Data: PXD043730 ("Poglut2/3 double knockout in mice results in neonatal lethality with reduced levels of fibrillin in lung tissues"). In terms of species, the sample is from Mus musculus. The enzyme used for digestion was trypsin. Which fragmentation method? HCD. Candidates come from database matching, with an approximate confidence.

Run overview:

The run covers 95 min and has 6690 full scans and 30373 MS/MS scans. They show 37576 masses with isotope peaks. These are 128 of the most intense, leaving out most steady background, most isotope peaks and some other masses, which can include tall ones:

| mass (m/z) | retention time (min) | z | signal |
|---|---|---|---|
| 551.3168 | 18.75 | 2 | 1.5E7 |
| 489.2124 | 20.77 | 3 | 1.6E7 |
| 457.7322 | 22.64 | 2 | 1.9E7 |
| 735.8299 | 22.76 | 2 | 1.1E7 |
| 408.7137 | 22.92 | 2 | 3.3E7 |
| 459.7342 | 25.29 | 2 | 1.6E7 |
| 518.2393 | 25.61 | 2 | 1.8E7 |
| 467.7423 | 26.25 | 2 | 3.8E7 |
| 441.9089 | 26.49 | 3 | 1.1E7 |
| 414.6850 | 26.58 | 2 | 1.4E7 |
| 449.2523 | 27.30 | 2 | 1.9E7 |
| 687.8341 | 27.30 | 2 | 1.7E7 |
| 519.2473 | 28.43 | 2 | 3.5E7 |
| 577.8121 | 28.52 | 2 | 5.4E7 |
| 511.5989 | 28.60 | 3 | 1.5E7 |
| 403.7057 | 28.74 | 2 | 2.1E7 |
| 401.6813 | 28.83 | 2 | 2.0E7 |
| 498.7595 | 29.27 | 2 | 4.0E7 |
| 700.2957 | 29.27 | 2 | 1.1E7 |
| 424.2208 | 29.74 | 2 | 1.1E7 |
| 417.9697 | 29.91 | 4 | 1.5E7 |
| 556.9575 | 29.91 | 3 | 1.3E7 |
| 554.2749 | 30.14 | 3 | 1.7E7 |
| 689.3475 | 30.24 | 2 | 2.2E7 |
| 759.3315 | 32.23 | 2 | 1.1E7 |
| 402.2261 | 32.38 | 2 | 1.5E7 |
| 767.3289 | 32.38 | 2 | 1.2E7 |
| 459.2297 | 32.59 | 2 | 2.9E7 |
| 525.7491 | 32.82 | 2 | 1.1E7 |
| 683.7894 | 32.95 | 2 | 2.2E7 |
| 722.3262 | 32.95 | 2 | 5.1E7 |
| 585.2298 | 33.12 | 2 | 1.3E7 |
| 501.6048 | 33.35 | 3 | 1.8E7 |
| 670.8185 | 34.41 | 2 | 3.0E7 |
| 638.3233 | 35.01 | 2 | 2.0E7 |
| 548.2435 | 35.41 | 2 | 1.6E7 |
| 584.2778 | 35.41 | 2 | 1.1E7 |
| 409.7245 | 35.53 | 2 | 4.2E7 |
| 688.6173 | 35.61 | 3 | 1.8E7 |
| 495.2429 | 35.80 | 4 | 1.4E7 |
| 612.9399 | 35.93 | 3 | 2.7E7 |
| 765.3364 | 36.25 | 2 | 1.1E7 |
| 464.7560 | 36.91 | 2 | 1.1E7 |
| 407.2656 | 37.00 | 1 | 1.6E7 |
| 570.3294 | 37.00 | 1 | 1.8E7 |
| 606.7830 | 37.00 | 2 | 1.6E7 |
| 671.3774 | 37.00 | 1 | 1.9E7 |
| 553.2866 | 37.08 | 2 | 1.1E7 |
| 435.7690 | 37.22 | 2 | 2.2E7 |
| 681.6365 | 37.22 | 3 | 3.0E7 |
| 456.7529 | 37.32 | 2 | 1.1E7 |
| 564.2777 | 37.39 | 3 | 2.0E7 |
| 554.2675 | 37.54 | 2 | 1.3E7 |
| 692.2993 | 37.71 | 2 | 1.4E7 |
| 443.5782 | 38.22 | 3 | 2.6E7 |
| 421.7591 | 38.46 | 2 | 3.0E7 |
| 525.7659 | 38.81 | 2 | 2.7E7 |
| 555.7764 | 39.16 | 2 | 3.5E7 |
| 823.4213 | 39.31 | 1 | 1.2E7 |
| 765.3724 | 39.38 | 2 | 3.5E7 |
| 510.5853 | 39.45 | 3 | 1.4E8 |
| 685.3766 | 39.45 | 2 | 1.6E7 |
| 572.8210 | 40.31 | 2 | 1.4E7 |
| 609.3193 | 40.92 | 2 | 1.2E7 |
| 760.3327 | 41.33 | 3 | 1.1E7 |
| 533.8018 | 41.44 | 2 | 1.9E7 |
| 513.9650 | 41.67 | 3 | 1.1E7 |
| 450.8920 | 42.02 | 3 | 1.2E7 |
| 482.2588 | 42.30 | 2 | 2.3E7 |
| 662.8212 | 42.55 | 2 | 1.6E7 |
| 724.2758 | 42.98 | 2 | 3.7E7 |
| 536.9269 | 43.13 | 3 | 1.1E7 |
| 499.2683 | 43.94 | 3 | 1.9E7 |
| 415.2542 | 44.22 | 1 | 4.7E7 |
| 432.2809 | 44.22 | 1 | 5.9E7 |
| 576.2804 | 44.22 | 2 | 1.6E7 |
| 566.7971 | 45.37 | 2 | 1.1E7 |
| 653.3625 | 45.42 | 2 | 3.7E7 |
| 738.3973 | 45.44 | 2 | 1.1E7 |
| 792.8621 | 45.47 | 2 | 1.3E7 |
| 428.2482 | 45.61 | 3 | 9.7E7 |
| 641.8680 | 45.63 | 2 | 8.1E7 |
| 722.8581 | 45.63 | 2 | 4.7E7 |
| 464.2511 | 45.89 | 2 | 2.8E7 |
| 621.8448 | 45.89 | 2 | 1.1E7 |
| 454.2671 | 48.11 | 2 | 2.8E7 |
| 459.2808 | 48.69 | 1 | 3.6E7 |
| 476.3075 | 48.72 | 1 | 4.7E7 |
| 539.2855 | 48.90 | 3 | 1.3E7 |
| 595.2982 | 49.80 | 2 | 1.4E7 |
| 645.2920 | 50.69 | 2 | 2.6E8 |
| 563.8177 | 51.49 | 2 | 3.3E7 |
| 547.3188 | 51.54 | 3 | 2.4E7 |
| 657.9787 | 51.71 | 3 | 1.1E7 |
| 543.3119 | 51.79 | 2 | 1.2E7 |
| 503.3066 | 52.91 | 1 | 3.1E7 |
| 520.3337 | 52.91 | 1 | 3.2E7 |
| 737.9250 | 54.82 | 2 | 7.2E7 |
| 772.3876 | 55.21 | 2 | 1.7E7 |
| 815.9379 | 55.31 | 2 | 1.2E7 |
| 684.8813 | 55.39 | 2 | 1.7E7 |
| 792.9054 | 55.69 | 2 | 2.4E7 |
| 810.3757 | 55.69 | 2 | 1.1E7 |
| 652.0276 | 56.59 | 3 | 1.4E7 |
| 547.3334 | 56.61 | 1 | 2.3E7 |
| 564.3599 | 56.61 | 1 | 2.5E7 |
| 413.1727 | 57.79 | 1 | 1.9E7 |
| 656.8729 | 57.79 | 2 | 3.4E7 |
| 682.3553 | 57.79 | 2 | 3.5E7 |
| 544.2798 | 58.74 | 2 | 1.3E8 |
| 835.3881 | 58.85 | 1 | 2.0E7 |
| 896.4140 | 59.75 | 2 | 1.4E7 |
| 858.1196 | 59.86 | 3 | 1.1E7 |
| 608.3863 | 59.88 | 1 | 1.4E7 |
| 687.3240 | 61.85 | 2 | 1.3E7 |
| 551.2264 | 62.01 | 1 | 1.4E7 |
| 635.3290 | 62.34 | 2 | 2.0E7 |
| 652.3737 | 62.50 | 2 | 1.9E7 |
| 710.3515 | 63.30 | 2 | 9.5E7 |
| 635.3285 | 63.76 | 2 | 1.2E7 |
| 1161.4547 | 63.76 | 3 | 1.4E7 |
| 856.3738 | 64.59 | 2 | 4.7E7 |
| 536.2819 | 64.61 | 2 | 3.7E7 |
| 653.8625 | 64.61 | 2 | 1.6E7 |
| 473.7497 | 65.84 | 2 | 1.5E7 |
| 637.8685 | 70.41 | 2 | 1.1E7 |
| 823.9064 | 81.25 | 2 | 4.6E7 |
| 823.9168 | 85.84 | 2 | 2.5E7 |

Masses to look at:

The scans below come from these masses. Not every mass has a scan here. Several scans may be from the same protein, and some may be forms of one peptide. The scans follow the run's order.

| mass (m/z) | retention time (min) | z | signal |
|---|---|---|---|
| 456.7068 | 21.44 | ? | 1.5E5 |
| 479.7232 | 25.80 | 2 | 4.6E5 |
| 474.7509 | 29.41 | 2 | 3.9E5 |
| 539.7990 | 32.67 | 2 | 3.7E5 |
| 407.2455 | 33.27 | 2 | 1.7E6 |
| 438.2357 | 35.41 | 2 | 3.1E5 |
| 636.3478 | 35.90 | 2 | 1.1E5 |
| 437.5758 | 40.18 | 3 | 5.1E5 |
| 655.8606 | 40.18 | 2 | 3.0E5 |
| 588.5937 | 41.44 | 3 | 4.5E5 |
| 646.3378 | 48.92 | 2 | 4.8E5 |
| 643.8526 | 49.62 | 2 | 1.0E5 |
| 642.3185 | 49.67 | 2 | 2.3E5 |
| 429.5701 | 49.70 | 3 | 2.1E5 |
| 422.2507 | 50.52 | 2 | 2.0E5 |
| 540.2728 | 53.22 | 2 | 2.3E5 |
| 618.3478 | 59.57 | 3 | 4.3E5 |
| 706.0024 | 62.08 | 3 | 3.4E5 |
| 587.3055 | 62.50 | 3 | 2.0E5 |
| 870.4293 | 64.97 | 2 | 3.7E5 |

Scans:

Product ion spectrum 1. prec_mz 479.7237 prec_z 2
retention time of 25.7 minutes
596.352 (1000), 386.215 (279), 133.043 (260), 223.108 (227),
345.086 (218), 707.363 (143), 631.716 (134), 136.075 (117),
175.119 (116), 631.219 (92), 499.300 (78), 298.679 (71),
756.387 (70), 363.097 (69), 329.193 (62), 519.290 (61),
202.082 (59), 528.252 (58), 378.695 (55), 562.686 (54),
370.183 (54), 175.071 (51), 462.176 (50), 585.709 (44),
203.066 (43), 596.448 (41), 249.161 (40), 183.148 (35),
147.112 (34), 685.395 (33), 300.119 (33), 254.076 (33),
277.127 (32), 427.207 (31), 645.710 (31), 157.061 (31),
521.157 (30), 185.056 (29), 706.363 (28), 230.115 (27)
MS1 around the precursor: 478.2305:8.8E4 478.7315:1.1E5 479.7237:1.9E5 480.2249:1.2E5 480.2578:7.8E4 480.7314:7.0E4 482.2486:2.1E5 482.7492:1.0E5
Top hit: DSC[Carbamidomethyl]PLGPGR
P(correct): 99%
Identified fragments:
m/z 175.119: y1
m/z 329.193: y3
m/z 386.215: y4
m/z 499.300: y5
m/z 596.352: y6
m/z 298.679: y6^2
m/z 756.387: y7
m/z 378.695: y7^2
m/z 203.066: b2
m/z 363.097: b3
m/z 370.183: y7-17^2
m/z 185.056: b2-18
m/z 345.086: b3-18
m/z 175.071: a2
m/z 133.043: imm(C(cam))

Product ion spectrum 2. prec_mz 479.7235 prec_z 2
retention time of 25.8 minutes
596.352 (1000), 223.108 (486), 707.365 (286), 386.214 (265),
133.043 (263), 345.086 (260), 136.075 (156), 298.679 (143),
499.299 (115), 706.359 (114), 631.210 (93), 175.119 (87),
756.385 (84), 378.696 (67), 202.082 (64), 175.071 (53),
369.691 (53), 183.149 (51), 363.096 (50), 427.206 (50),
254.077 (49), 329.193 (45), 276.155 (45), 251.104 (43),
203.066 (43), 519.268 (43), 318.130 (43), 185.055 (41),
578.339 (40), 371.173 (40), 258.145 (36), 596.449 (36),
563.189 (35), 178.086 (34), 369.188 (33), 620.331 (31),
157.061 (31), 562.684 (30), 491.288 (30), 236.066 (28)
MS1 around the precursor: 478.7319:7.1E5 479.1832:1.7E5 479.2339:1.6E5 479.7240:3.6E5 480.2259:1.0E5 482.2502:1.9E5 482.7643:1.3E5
Same precursor as scan 1 and at about the same time. Shared peaks include scan 1's y1, y3, y4, y5, y6, y6^2, y7 and y7^2.
Top hit: DSC[Carbamidomethyl]PLGPGR
P(correct): 99%
Identified fragments:
m/z 175.119: y1
m/z 329.193: y3
m/z 386.214: y4
m/z 499.299: y5
m/z 596.352: y6
m/z 298.679: y6^2
m/z 756.385: y7
m/z 378.696: y7^2
m/z 203.066: b2
m/z 363.096: b3
m/z 369.188: y4-17
m/z 185.055: b2-18
m/z 345.086: b3-18
m/z 175.071: a2
m/z 371.173: internal-C[Carbamidomethyl]PL
m/z 133.043: imm(C(cam))

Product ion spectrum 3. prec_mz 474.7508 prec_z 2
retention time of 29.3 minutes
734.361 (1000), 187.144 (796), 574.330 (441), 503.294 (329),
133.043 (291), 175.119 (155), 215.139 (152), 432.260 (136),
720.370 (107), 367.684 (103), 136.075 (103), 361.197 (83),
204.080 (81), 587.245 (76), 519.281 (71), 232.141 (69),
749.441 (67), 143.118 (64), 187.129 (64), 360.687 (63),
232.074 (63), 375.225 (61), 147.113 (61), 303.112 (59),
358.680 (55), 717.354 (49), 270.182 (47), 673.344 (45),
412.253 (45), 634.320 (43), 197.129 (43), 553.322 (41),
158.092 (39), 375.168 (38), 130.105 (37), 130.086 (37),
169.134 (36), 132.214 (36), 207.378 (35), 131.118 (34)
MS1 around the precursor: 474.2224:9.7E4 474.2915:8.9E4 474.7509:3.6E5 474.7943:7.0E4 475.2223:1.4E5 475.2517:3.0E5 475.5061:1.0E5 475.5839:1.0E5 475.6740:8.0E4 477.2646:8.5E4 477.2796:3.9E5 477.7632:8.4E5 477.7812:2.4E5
Top hit: LTC[Carbamidomethyl]AAASVR
P(correct): 99%
Identified fragments:
m/z 175.119: y1
m/z 432.260: y4
m/z 503.294: y5
m/z 574.330: y6
m/z 734.361: y7
m/z 367.684: y7^2
m/z 215.139: b2
m/z 375.168: b3
m/z 158.092: y1-17
m/z 358.680: y7-18^2
m/z 197.129: b2-18
m/z 187.144: a2
m/z 204.080: internal-C[Carbamidomethyl]A-28
m/z 232.074: internal-C[Carbamidomethyl]A
m/z 303.112: internal-C[Carbamidomethyl]AA
m/z 133.043: imm(C(cam))

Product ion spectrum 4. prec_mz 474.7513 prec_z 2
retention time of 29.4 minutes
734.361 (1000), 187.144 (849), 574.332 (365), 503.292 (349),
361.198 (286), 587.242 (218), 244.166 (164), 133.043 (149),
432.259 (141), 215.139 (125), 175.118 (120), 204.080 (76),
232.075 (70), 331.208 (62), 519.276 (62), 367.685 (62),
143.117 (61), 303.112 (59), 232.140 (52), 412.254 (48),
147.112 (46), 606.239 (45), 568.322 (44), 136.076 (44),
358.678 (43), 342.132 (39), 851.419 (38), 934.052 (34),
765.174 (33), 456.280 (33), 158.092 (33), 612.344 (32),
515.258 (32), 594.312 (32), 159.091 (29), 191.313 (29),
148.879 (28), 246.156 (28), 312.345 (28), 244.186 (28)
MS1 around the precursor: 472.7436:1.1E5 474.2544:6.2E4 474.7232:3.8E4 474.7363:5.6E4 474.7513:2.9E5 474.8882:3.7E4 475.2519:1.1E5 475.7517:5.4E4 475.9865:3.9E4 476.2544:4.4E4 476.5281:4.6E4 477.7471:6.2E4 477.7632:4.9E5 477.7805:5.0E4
Same precursor as scan 3 and at about the same time. The peaks in common include that scan's b2, y1, y4, y5, y6, y7 and y7^2.
Top hit: LTC[Carbamidomethyl]AAASVR
P(correct): 98%
Identified fragments:
m/z 175.118: y1
m/z 432.259: y4
m/z 503.292: y5
m/z 574.332: y6
m/z 734.361: y7
m/z 367.685: y7^2
m/z 215.139: b2
m/z 158.092: y1-17
m/z 358.678: y7-18^2
m/z 187.144: a2
m/z 204.080: internal-C[Carbamidomethyl]A-28
m/z 232.075: internal-C[Carbamidomethyl]A
m/z 303.112: internal-C[Carbamidomethyl]AA
m/z 133.043: imm(C(cam))

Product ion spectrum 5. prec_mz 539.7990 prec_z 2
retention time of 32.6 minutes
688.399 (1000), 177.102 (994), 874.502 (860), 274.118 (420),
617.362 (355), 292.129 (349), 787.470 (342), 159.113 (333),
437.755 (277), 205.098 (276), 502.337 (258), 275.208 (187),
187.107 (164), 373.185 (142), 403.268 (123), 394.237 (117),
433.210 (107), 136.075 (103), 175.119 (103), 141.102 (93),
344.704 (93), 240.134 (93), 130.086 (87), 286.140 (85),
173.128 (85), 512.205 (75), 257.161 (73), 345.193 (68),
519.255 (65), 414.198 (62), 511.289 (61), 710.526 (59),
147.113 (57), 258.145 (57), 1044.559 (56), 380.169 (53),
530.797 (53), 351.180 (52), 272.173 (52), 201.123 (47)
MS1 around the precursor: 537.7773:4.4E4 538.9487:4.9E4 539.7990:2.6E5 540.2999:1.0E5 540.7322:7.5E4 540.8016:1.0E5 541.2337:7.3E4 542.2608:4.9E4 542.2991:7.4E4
Top hit: GFSVADVQKK
P(correct): 99%
Identified fragments:
m/z 147.113: y1
m/z 275.208: y2
m/z 403.268: y3
m/z 502.337: y4
m/z 617.362: y5
m/z 688.399: y6
m/z 344.704: y6^2
m/z 787.470: y7
m/z 394.237: y7^2
m/z 874.502: y8
m/z 437.755: y8^2
m/z 511.289: y9^2
m/z 205.098: b2
m/z 292.129: b3
m/z 130.086: y1-17
m/z 274.118: b3-18
m/z 373.185: b4-18
m/z 177.102: a2
m/z 530.797: p-18^2
m/z 159.113: internal-SV-28
m/z 187.107: internal-SV
m/z 240.134: internal-SVA-18
m/z 257.161: internal-QK
m/z 258.145: internal-SVA
m/z 286.140: internal-VAD
m/z 414.198: internal-ADVQ

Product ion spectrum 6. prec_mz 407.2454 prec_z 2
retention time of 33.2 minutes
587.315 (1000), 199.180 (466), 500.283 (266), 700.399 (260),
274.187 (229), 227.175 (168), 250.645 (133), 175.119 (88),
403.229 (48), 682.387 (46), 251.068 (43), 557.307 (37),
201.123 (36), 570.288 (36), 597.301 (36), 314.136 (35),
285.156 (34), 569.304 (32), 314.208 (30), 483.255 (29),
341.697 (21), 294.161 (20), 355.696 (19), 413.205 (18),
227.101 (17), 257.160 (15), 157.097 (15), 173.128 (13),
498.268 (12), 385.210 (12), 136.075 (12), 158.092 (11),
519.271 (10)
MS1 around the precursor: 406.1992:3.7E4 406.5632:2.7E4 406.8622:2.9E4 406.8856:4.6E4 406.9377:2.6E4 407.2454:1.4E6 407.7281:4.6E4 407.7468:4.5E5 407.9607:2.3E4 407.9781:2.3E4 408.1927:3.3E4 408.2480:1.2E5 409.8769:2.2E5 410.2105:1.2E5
Top hit: ILSPEVR
P(correct): 99%
Identified fragments:
m/z 175.119: y1
m/z 274.187: y2
m/z 403.229: y3
m/z 500.283: y4
m/z 250.645: y4^2
m/z 587.315: y5
m/z 294.161: y5^2
m/z 700.399: y6
m/z 227.175: b2
m/z 314.208: b3
m/z 158.092: y1-17
m/z 257.160: y2-17
m/z 483.255: y4-17
m/z 569.304: y5-18
m/z 570.288: y5-17
m/z 285.156: y5-18^2
m/z 682.387: y6-18
m/z 341.697: y6-18^2
m/z 199.180: a2
m/z 173.128: internal-LS-28
m/z 201.123: internal-LS
m/z 227.101: internal-PE
m/z 314.136: internal-SPE
m/z 413.205: internal-SPEV

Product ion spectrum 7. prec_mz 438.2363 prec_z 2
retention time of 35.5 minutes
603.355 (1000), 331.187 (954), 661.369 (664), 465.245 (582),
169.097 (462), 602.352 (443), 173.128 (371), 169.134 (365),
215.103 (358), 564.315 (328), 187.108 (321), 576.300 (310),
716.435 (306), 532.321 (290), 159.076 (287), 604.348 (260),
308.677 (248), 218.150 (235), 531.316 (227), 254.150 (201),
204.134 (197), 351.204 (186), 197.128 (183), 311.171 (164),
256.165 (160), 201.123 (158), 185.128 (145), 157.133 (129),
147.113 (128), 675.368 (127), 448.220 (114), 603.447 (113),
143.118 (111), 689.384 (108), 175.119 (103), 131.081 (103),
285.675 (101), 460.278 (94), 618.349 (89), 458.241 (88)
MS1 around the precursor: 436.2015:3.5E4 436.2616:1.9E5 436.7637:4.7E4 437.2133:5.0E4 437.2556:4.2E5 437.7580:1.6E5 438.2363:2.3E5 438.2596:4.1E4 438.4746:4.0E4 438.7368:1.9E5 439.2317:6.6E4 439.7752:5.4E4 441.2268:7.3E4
Top hit: WASLAEAK
P(correct): 90%
Identified fragments:
m/z 147.113: y1
m/z 218.150: y2
m/z 531.316: y5
m/z 618.349: y6
m/z 689.384: y7
m/z 458.241: b4
m/z 201.123: y2-17

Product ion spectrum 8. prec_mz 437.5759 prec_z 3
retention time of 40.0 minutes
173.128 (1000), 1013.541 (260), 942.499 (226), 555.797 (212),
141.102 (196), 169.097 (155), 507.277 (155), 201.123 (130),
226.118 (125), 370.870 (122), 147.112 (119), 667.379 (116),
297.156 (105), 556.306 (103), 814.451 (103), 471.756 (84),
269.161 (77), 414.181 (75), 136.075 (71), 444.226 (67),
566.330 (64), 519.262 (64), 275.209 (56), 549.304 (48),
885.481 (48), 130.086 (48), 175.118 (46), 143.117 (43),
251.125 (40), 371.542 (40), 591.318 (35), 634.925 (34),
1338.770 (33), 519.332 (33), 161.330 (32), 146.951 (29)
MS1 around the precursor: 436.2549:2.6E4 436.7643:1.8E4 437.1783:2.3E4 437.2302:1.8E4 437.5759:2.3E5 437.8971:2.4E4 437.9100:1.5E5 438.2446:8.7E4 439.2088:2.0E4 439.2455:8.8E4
Top hit: SIPAGAFTQYKK
P(correct): 99%
Identified fragments:
m/z 147.112: y1
m/z 275.209: y2
m/z 566.330: y4
m/z 667.379: y5
m/z 814.451: y6
m/z 885.481: y7
m/z 942.499: y8
m/z 471.756: y8^2
m/z 1013.541: y9
m/z 507.277: y9^2
m/z 555.797: y10^2
m/z 370.870: y10^3
m/z 201.123: b2
m/z 130.086: y1-17
m/z 549.304: y4-17
m/z 173.128: a2
m/z 141.102: internal-PA-28
m/z 169.097: internal-PA
m/z 226.118: internal-PAG
m/z 297.156: internal-PAGA
m/z 444.226: internal-PAGAF
m/z 136.075: imm(Y)

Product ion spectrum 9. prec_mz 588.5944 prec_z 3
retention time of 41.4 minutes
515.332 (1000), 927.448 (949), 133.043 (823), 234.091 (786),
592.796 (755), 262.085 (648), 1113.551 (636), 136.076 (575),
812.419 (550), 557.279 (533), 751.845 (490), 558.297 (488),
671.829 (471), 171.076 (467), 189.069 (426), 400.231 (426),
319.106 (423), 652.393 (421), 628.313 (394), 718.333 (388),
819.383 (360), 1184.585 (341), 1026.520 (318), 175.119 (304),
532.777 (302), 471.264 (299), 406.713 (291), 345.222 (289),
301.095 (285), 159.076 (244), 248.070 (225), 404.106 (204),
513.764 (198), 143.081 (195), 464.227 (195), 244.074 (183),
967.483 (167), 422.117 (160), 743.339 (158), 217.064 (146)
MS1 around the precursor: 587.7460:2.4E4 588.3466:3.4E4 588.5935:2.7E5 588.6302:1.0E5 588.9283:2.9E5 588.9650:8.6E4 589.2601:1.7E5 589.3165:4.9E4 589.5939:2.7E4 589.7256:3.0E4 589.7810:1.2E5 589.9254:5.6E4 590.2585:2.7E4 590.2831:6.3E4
Top hit: C[Carbamidomethyl]TC[Carbamidomethyl]SAASVDC[Carbamidomethyl]HGLGLR
P(correct): 99%
Identified fragments:
m/z 175.119: y1
m/z 345.222: y3
m/z 515.332: y5
m/z 652.393: y6
m/z 812.419: y7
m/z 406.713: y7^2
m/z 927.448: y8
m/z 464.227: y8^2
m/z 1026.520: y9
m/z 513.764: y9^2
m/z 1113.551: y10
m/z 557.279: y10^2
m/z 1184.585: y11
m/z 592.796: y11^2
m/z 628.313: y12^2
m/z 671.829: y13^2
m/z 751.845: y14^2
m/z 262.085: b2
m/z 422.117: b3
m/z 743.339: y14-17^2
m/z 244.074: b2-18
m/z 404.106: b3-18
m/z 133.043: a1
m/z 234.091: a2
m/z 143.081: internal-AA
m/z 159.076: internal-SA
m/z 248.070: internal-C[Carbamidomethyl]S
m/z 301.095: internal-C[Carbamidomethyl]SA-18
m/z 319.106: internal-C[Carbamidomethyl]SA

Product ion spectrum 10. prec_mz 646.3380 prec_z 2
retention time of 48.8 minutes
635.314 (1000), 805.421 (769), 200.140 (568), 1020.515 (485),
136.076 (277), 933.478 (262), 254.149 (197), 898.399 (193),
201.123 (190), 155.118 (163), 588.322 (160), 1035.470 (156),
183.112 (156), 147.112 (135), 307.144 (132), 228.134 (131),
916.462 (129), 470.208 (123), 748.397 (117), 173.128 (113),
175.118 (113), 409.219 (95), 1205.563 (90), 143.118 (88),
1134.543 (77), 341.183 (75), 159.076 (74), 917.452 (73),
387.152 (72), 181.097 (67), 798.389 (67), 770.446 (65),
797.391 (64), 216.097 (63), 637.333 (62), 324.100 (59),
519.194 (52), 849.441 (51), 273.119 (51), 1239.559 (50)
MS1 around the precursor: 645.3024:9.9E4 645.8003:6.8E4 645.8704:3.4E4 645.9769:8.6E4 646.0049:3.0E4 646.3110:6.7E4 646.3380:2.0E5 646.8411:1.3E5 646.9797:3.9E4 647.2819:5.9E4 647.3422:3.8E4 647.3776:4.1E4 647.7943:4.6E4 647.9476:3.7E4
Top hit: ASLSQGLPEAYR
P(correct): 99%
Identified fragments:
m/z 175.118: y1
m/z 409.219: y3
m/z 635.314: y5
m/z 748.397: y6
m/z 805.421: y7
m/z 933.478: y8
m/z 1020.515: y9
m/z 159.076: b2
m/z 254.149: b3-18
m/z 341.183: b4-18
m/z 637.333: p-18^2
m/z 173.128: internal-SL-28
m/z 183.112: internal-SL-18
m/z 201.123: internal-SL
m/z 216.097: internal-SQ
m/z 273.119: internal-SQG
m/z 136.076: imm(Y)

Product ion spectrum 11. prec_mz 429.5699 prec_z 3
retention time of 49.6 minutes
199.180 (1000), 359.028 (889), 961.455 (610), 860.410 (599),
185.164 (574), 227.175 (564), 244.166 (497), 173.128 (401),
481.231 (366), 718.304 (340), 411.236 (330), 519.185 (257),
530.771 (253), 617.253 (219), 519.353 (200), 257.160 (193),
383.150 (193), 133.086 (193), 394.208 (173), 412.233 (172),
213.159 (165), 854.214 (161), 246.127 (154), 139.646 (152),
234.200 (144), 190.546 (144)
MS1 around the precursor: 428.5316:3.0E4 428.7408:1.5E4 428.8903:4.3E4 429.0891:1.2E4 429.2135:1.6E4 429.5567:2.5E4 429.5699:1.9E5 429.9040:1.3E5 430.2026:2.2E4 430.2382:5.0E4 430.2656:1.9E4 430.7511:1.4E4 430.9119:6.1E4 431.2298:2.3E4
Top hit: ILVTSFNHMPK
P(correct): 90%
Identified fragments:
m/z 244.166: y2
m/z 860.410: y7
m/z 961.455: y8
m/z 481.231: y8^2
m/z 530.771: y9^2
m/z 227.175: b2
m/z 199.180: a2
m/z 185.164: internal-LV-28
m/z 213.159: internal-LV
m/z 383.150: internal-NHM

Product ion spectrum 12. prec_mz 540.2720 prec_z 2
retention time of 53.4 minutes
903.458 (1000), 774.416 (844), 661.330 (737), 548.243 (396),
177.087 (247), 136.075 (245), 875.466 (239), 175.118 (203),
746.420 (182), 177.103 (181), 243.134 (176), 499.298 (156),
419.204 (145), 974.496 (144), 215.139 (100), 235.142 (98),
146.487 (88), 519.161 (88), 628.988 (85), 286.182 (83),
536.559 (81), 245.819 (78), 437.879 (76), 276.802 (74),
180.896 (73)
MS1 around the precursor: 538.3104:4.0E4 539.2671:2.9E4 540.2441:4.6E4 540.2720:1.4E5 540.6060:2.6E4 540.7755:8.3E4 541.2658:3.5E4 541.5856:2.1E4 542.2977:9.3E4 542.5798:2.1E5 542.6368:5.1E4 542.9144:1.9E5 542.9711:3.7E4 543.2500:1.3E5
Top hit: RFDEILEAS
P(correct): 99%
Identified fragments:
m/z 177.087: y2
m/z 419.204: b3
m/z 548.243: b4
m/z 661.330: b5
m/z 774.416: b6
m/z 903.458: b7
m/z 974.496: b8
m/z 746.420: a6
m/z 875.466: a7
m/z 215.139: internal-EI-28
m/z 243.134: internal-EI

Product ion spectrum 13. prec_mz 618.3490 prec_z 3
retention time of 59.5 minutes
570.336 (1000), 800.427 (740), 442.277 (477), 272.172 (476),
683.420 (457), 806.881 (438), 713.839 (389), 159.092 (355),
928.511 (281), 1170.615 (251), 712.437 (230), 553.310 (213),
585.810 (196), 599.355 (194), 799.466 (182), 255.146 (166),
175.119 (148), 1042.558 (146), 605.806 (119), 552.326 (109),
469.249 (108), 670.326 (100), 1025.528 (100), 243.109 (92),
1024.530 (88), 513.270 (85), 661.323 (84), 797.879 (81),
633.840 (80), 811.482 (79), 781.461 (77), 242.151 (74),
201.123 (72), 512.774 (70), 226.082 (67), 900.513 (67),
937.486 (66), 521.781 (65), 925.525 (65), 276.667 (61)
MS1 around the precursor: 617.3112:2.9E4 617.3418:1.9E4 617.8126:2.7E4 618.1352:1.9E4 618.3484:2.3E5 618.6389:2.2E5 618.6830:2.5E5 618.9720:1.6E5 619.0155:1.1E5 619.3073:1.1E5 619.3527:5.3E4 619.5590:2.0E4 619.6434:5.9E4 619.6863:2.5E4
Top hit: LTRLDLSENQIQGIPR
P(correct): 99%
Identified fragments:
m/z 175.119: y1
m/z 272.172: y2
m/z 442.277: y4
m/z 570.336: y5
m/z 683.420: y6
m/z 811.482: y7
m/z 925.525: y8
m/z 599.355: b5
m/z 712.437: b6
m/z 799.466: b7
m/z 928.511: b8
m/z 1042.558: b9
m/z 521.781: b9^2
m/z 1170.615: b10
m/z 585.810: b10^2
m/z 255.146: y2-17
m/z 553.310: y5-17
m/z 781.461: b7-18
m/z 1025.528: b9-17
m/z 512.774: b9-18^2
m/z 513.270: b9-17^2
m/z 633.840: b11-17^2
m/z 900.513: a8
m/z 201.123: internal-LS
m/z 242.151: internal-QI
m/z 243.109: internal-NQ

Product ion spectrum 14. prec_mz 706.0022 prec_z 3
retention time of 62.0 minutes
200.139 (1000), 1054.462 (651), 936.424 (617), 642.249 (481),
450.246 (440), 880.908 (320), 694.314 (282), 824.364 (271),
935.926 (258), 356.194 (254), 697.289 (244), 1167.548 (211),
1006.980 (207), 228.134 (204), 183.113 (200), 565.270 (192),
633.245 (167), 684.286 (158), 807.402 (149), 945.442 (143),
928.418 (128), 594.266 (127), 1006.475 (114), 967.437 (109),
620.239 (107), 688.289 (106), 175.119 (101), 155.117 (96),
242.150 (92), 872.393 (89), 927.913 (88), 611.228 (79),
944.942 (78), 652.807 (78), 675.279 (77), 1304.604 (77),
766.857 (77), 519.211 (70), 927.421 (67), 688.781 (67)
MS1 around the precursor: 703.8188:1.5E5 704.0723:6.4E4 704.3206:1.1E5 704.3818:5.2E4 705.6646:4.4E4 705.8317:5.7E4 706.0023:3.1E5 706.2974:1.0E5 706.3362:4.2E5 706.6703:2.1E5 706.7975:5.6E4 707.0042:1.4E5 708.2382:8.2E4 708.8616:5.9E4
Top hit: NLQLDNNHISC[Carbamidomethyl]IEDGAFR
P(correct): 99%
Identified fragments:
m/z 175.119: y1
m/z 450.246: y4
m/z 565.270: y5
m/z 694.314: y6
m/z 807.402: y7
m/z 967.437: y8
m/z 1054.462: y9
m/z 1167.548: y10
m/z 1304.604: y11
m/z 652.807: y11^2
m/z 766.857: y13^2
m/z 824.364: y14^2
m/z 880.908: y15^2
m/z 944.942: y16^2
m/z 228.134: b2
m/z 356.194: b3
m/z 872.393: y15-17^2
m/z 935.926: y16-18^2
m/z 936.424: y16-17^2
m/z 200.139: a2
m/z 242.150: internal-LQ
m/z 945.442: y16^2 iso1

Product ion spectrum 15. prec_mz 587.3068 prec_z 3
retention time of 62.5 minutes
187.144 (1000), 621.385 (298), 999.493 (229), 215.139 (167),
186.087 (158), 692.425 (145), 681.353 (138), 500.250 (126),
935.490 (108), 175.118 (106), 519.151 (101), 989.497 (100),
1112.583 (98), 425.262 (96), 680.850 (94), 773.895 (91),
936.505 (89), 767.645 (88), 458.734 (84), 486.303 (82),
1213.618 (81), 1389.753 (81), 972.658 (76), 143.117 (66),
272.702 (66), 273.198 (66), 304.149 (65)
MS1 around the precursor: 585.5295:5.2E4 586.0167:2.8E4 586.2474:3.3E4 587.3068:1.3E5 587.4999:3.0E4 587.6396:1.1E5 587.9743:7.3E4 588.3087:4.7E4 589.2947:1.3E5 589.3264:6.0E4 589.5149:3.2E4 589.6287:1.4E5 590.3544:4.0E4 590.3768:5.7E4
Top hit: TIGQFTLC[Carbamidomethyl]M[Oxidation]APVHLR
P(correct): 99%
Identified fragments:
m/z 175.118: y1
m/z 425.262: y3
m/z 621.385: y5
m/z 692.425: y6
m/z 999.493: y8
m/z 500.250: y8^2
m/z 1112.583: y9
m/z 1213.618: y10
m/z 680.850: y11^2
m/z 215.139: b2
m/z 935.490: y8-64
m/z 187.144: a2
m/z 186.087: internal-GQ
m/z 681.353: y11^2 iso1

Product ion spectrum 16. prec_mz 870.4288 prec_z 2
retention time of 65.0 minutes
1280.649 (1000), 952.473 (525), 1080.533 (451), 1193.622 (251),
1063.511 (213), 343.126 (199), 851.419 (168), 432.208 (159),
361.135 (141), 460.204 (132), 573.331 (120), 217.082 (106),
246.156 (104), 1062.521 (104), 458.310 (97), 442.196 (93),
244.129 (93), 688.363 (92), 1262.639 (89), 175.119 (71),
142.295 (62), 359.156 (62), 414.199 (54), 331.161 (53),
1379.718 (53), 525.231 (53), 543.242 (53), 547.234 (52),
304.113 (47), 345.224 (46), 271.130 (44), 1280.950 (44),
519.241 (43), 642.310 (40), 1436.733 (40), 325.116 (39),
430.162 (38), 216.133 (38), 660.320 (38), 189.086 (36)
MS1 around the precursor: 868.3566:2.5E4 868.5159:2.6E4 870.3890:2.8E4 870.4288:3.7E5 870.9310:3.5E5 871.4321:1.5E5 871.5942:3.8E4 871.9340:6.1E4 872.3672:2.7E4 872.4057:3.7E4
Top hit: TDSGVSLQTYDDLVAR
P(correct): 99%
Identified fragments:
m/z 175.119: y1
m/z 246.156: y2
m/z 345.224: y3
m/z 458.310: y4
m/z 573.331: y5
m/z 688.363: y6
m/z 851.419: y7
m/z 952.473: y8
m/z 1080.533: y9
m/z 1193.622: y10
m/z 1280.649: y11
m/z 1379.718: y12
m/z 1436.733: y13
m/z 217.082: b2
m/z 304.113: b3
m/z 361.135: b4
m/z 460.204: b5
m/z 547.234: b6
m/z 660.320: b7
m/z 1062.521: y9-18
m/z 1063.511: y9-17
m/z 1262.639: y11-18
m/z 343.126: b4-18
m/z 442.196: b5-18
m/z 642.310: b7-18
m/z 189.086: a2
m/z 432.208: a5
m/z 519.241: a6
m/z 244.129: internal-SGV
m/z 331.161: internal-SGVS
m/z 359.156: internal-DSGV

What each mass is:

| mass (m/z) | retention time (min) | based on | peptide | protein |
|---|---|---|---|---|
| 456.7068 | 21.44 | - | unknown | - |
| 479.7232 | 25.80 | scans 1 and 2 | DSC[Carbamidomethyl]PLGPGR | Gdf15 |
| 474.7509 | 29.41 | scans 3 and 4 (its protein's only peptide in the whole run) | LTC[Carbamidomethyl]AAASVR | Uncharacterized protein (Q8C616) (rests on one peptide) |
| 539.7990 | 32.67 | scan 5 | GFSVADVQKK | Slit3 |
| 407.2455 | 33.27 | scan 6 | ILSPEVR | Gdf15 |
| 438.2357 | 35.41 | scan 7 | WASLAEAK | Thada |
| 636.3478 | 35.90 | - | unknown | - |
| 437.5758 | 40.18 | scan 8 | SIPAGAFTQYKK | Slit3 |
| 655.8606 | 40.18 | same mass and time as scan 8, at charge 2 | SIPAGAFTQYKK | Slit3 |
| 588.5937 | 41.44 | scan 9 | C[Carbamidomethyl]TC[Carbamidomethyl]SAASVDC[Carbamidomethyl]HGLGLR | Slit3 |
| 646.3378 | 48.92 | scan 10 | ASLSQGLPEAYR | Gdf15 |
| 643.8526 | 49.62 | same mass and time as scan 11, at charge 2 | ILVTSFNHMPK | Slit3 |
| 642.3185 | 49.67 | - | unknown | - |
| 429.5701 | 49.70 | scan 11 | ILVTSFNHMPK | Slit3 |
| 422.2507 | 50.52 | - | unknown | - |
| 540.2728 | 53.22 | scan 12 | RFDEILEAS | Pkm |
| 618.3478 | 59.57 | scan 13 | LTRLDLSENQIQGIPR | Slit3 |
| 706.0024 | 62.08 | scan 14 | NLQLDNNHISC[Carbamidomethyl]IEDGAFR | Slit3 |
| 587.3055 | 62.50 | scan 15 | TIGQFTLC[Carbamidomethyl]M[Oxidation]APVHLR | Slit3 |
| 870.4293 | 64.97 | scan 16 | TDSGVSLQTYDDLVAR | Gdf15 |

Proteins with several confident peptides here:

- Scans 1, 2, 6, 10 and 16: 4 peptides of Growth/differentiation factor 15 (Gdf15, Q9Z0J7). These scans cover residues 89-95, 109-120, 196-204 and 283-298 of its 303 residues.
- Scans 5, 8, 9, 11, 13, 14 and 15: 7 peptides of Slit homolog 3 protein (Slit3, Q9WVB4). These scans cover residues 38-53, 135-150, 161-178, 196-206, 235-259 and 321-332 of its 1523 residues.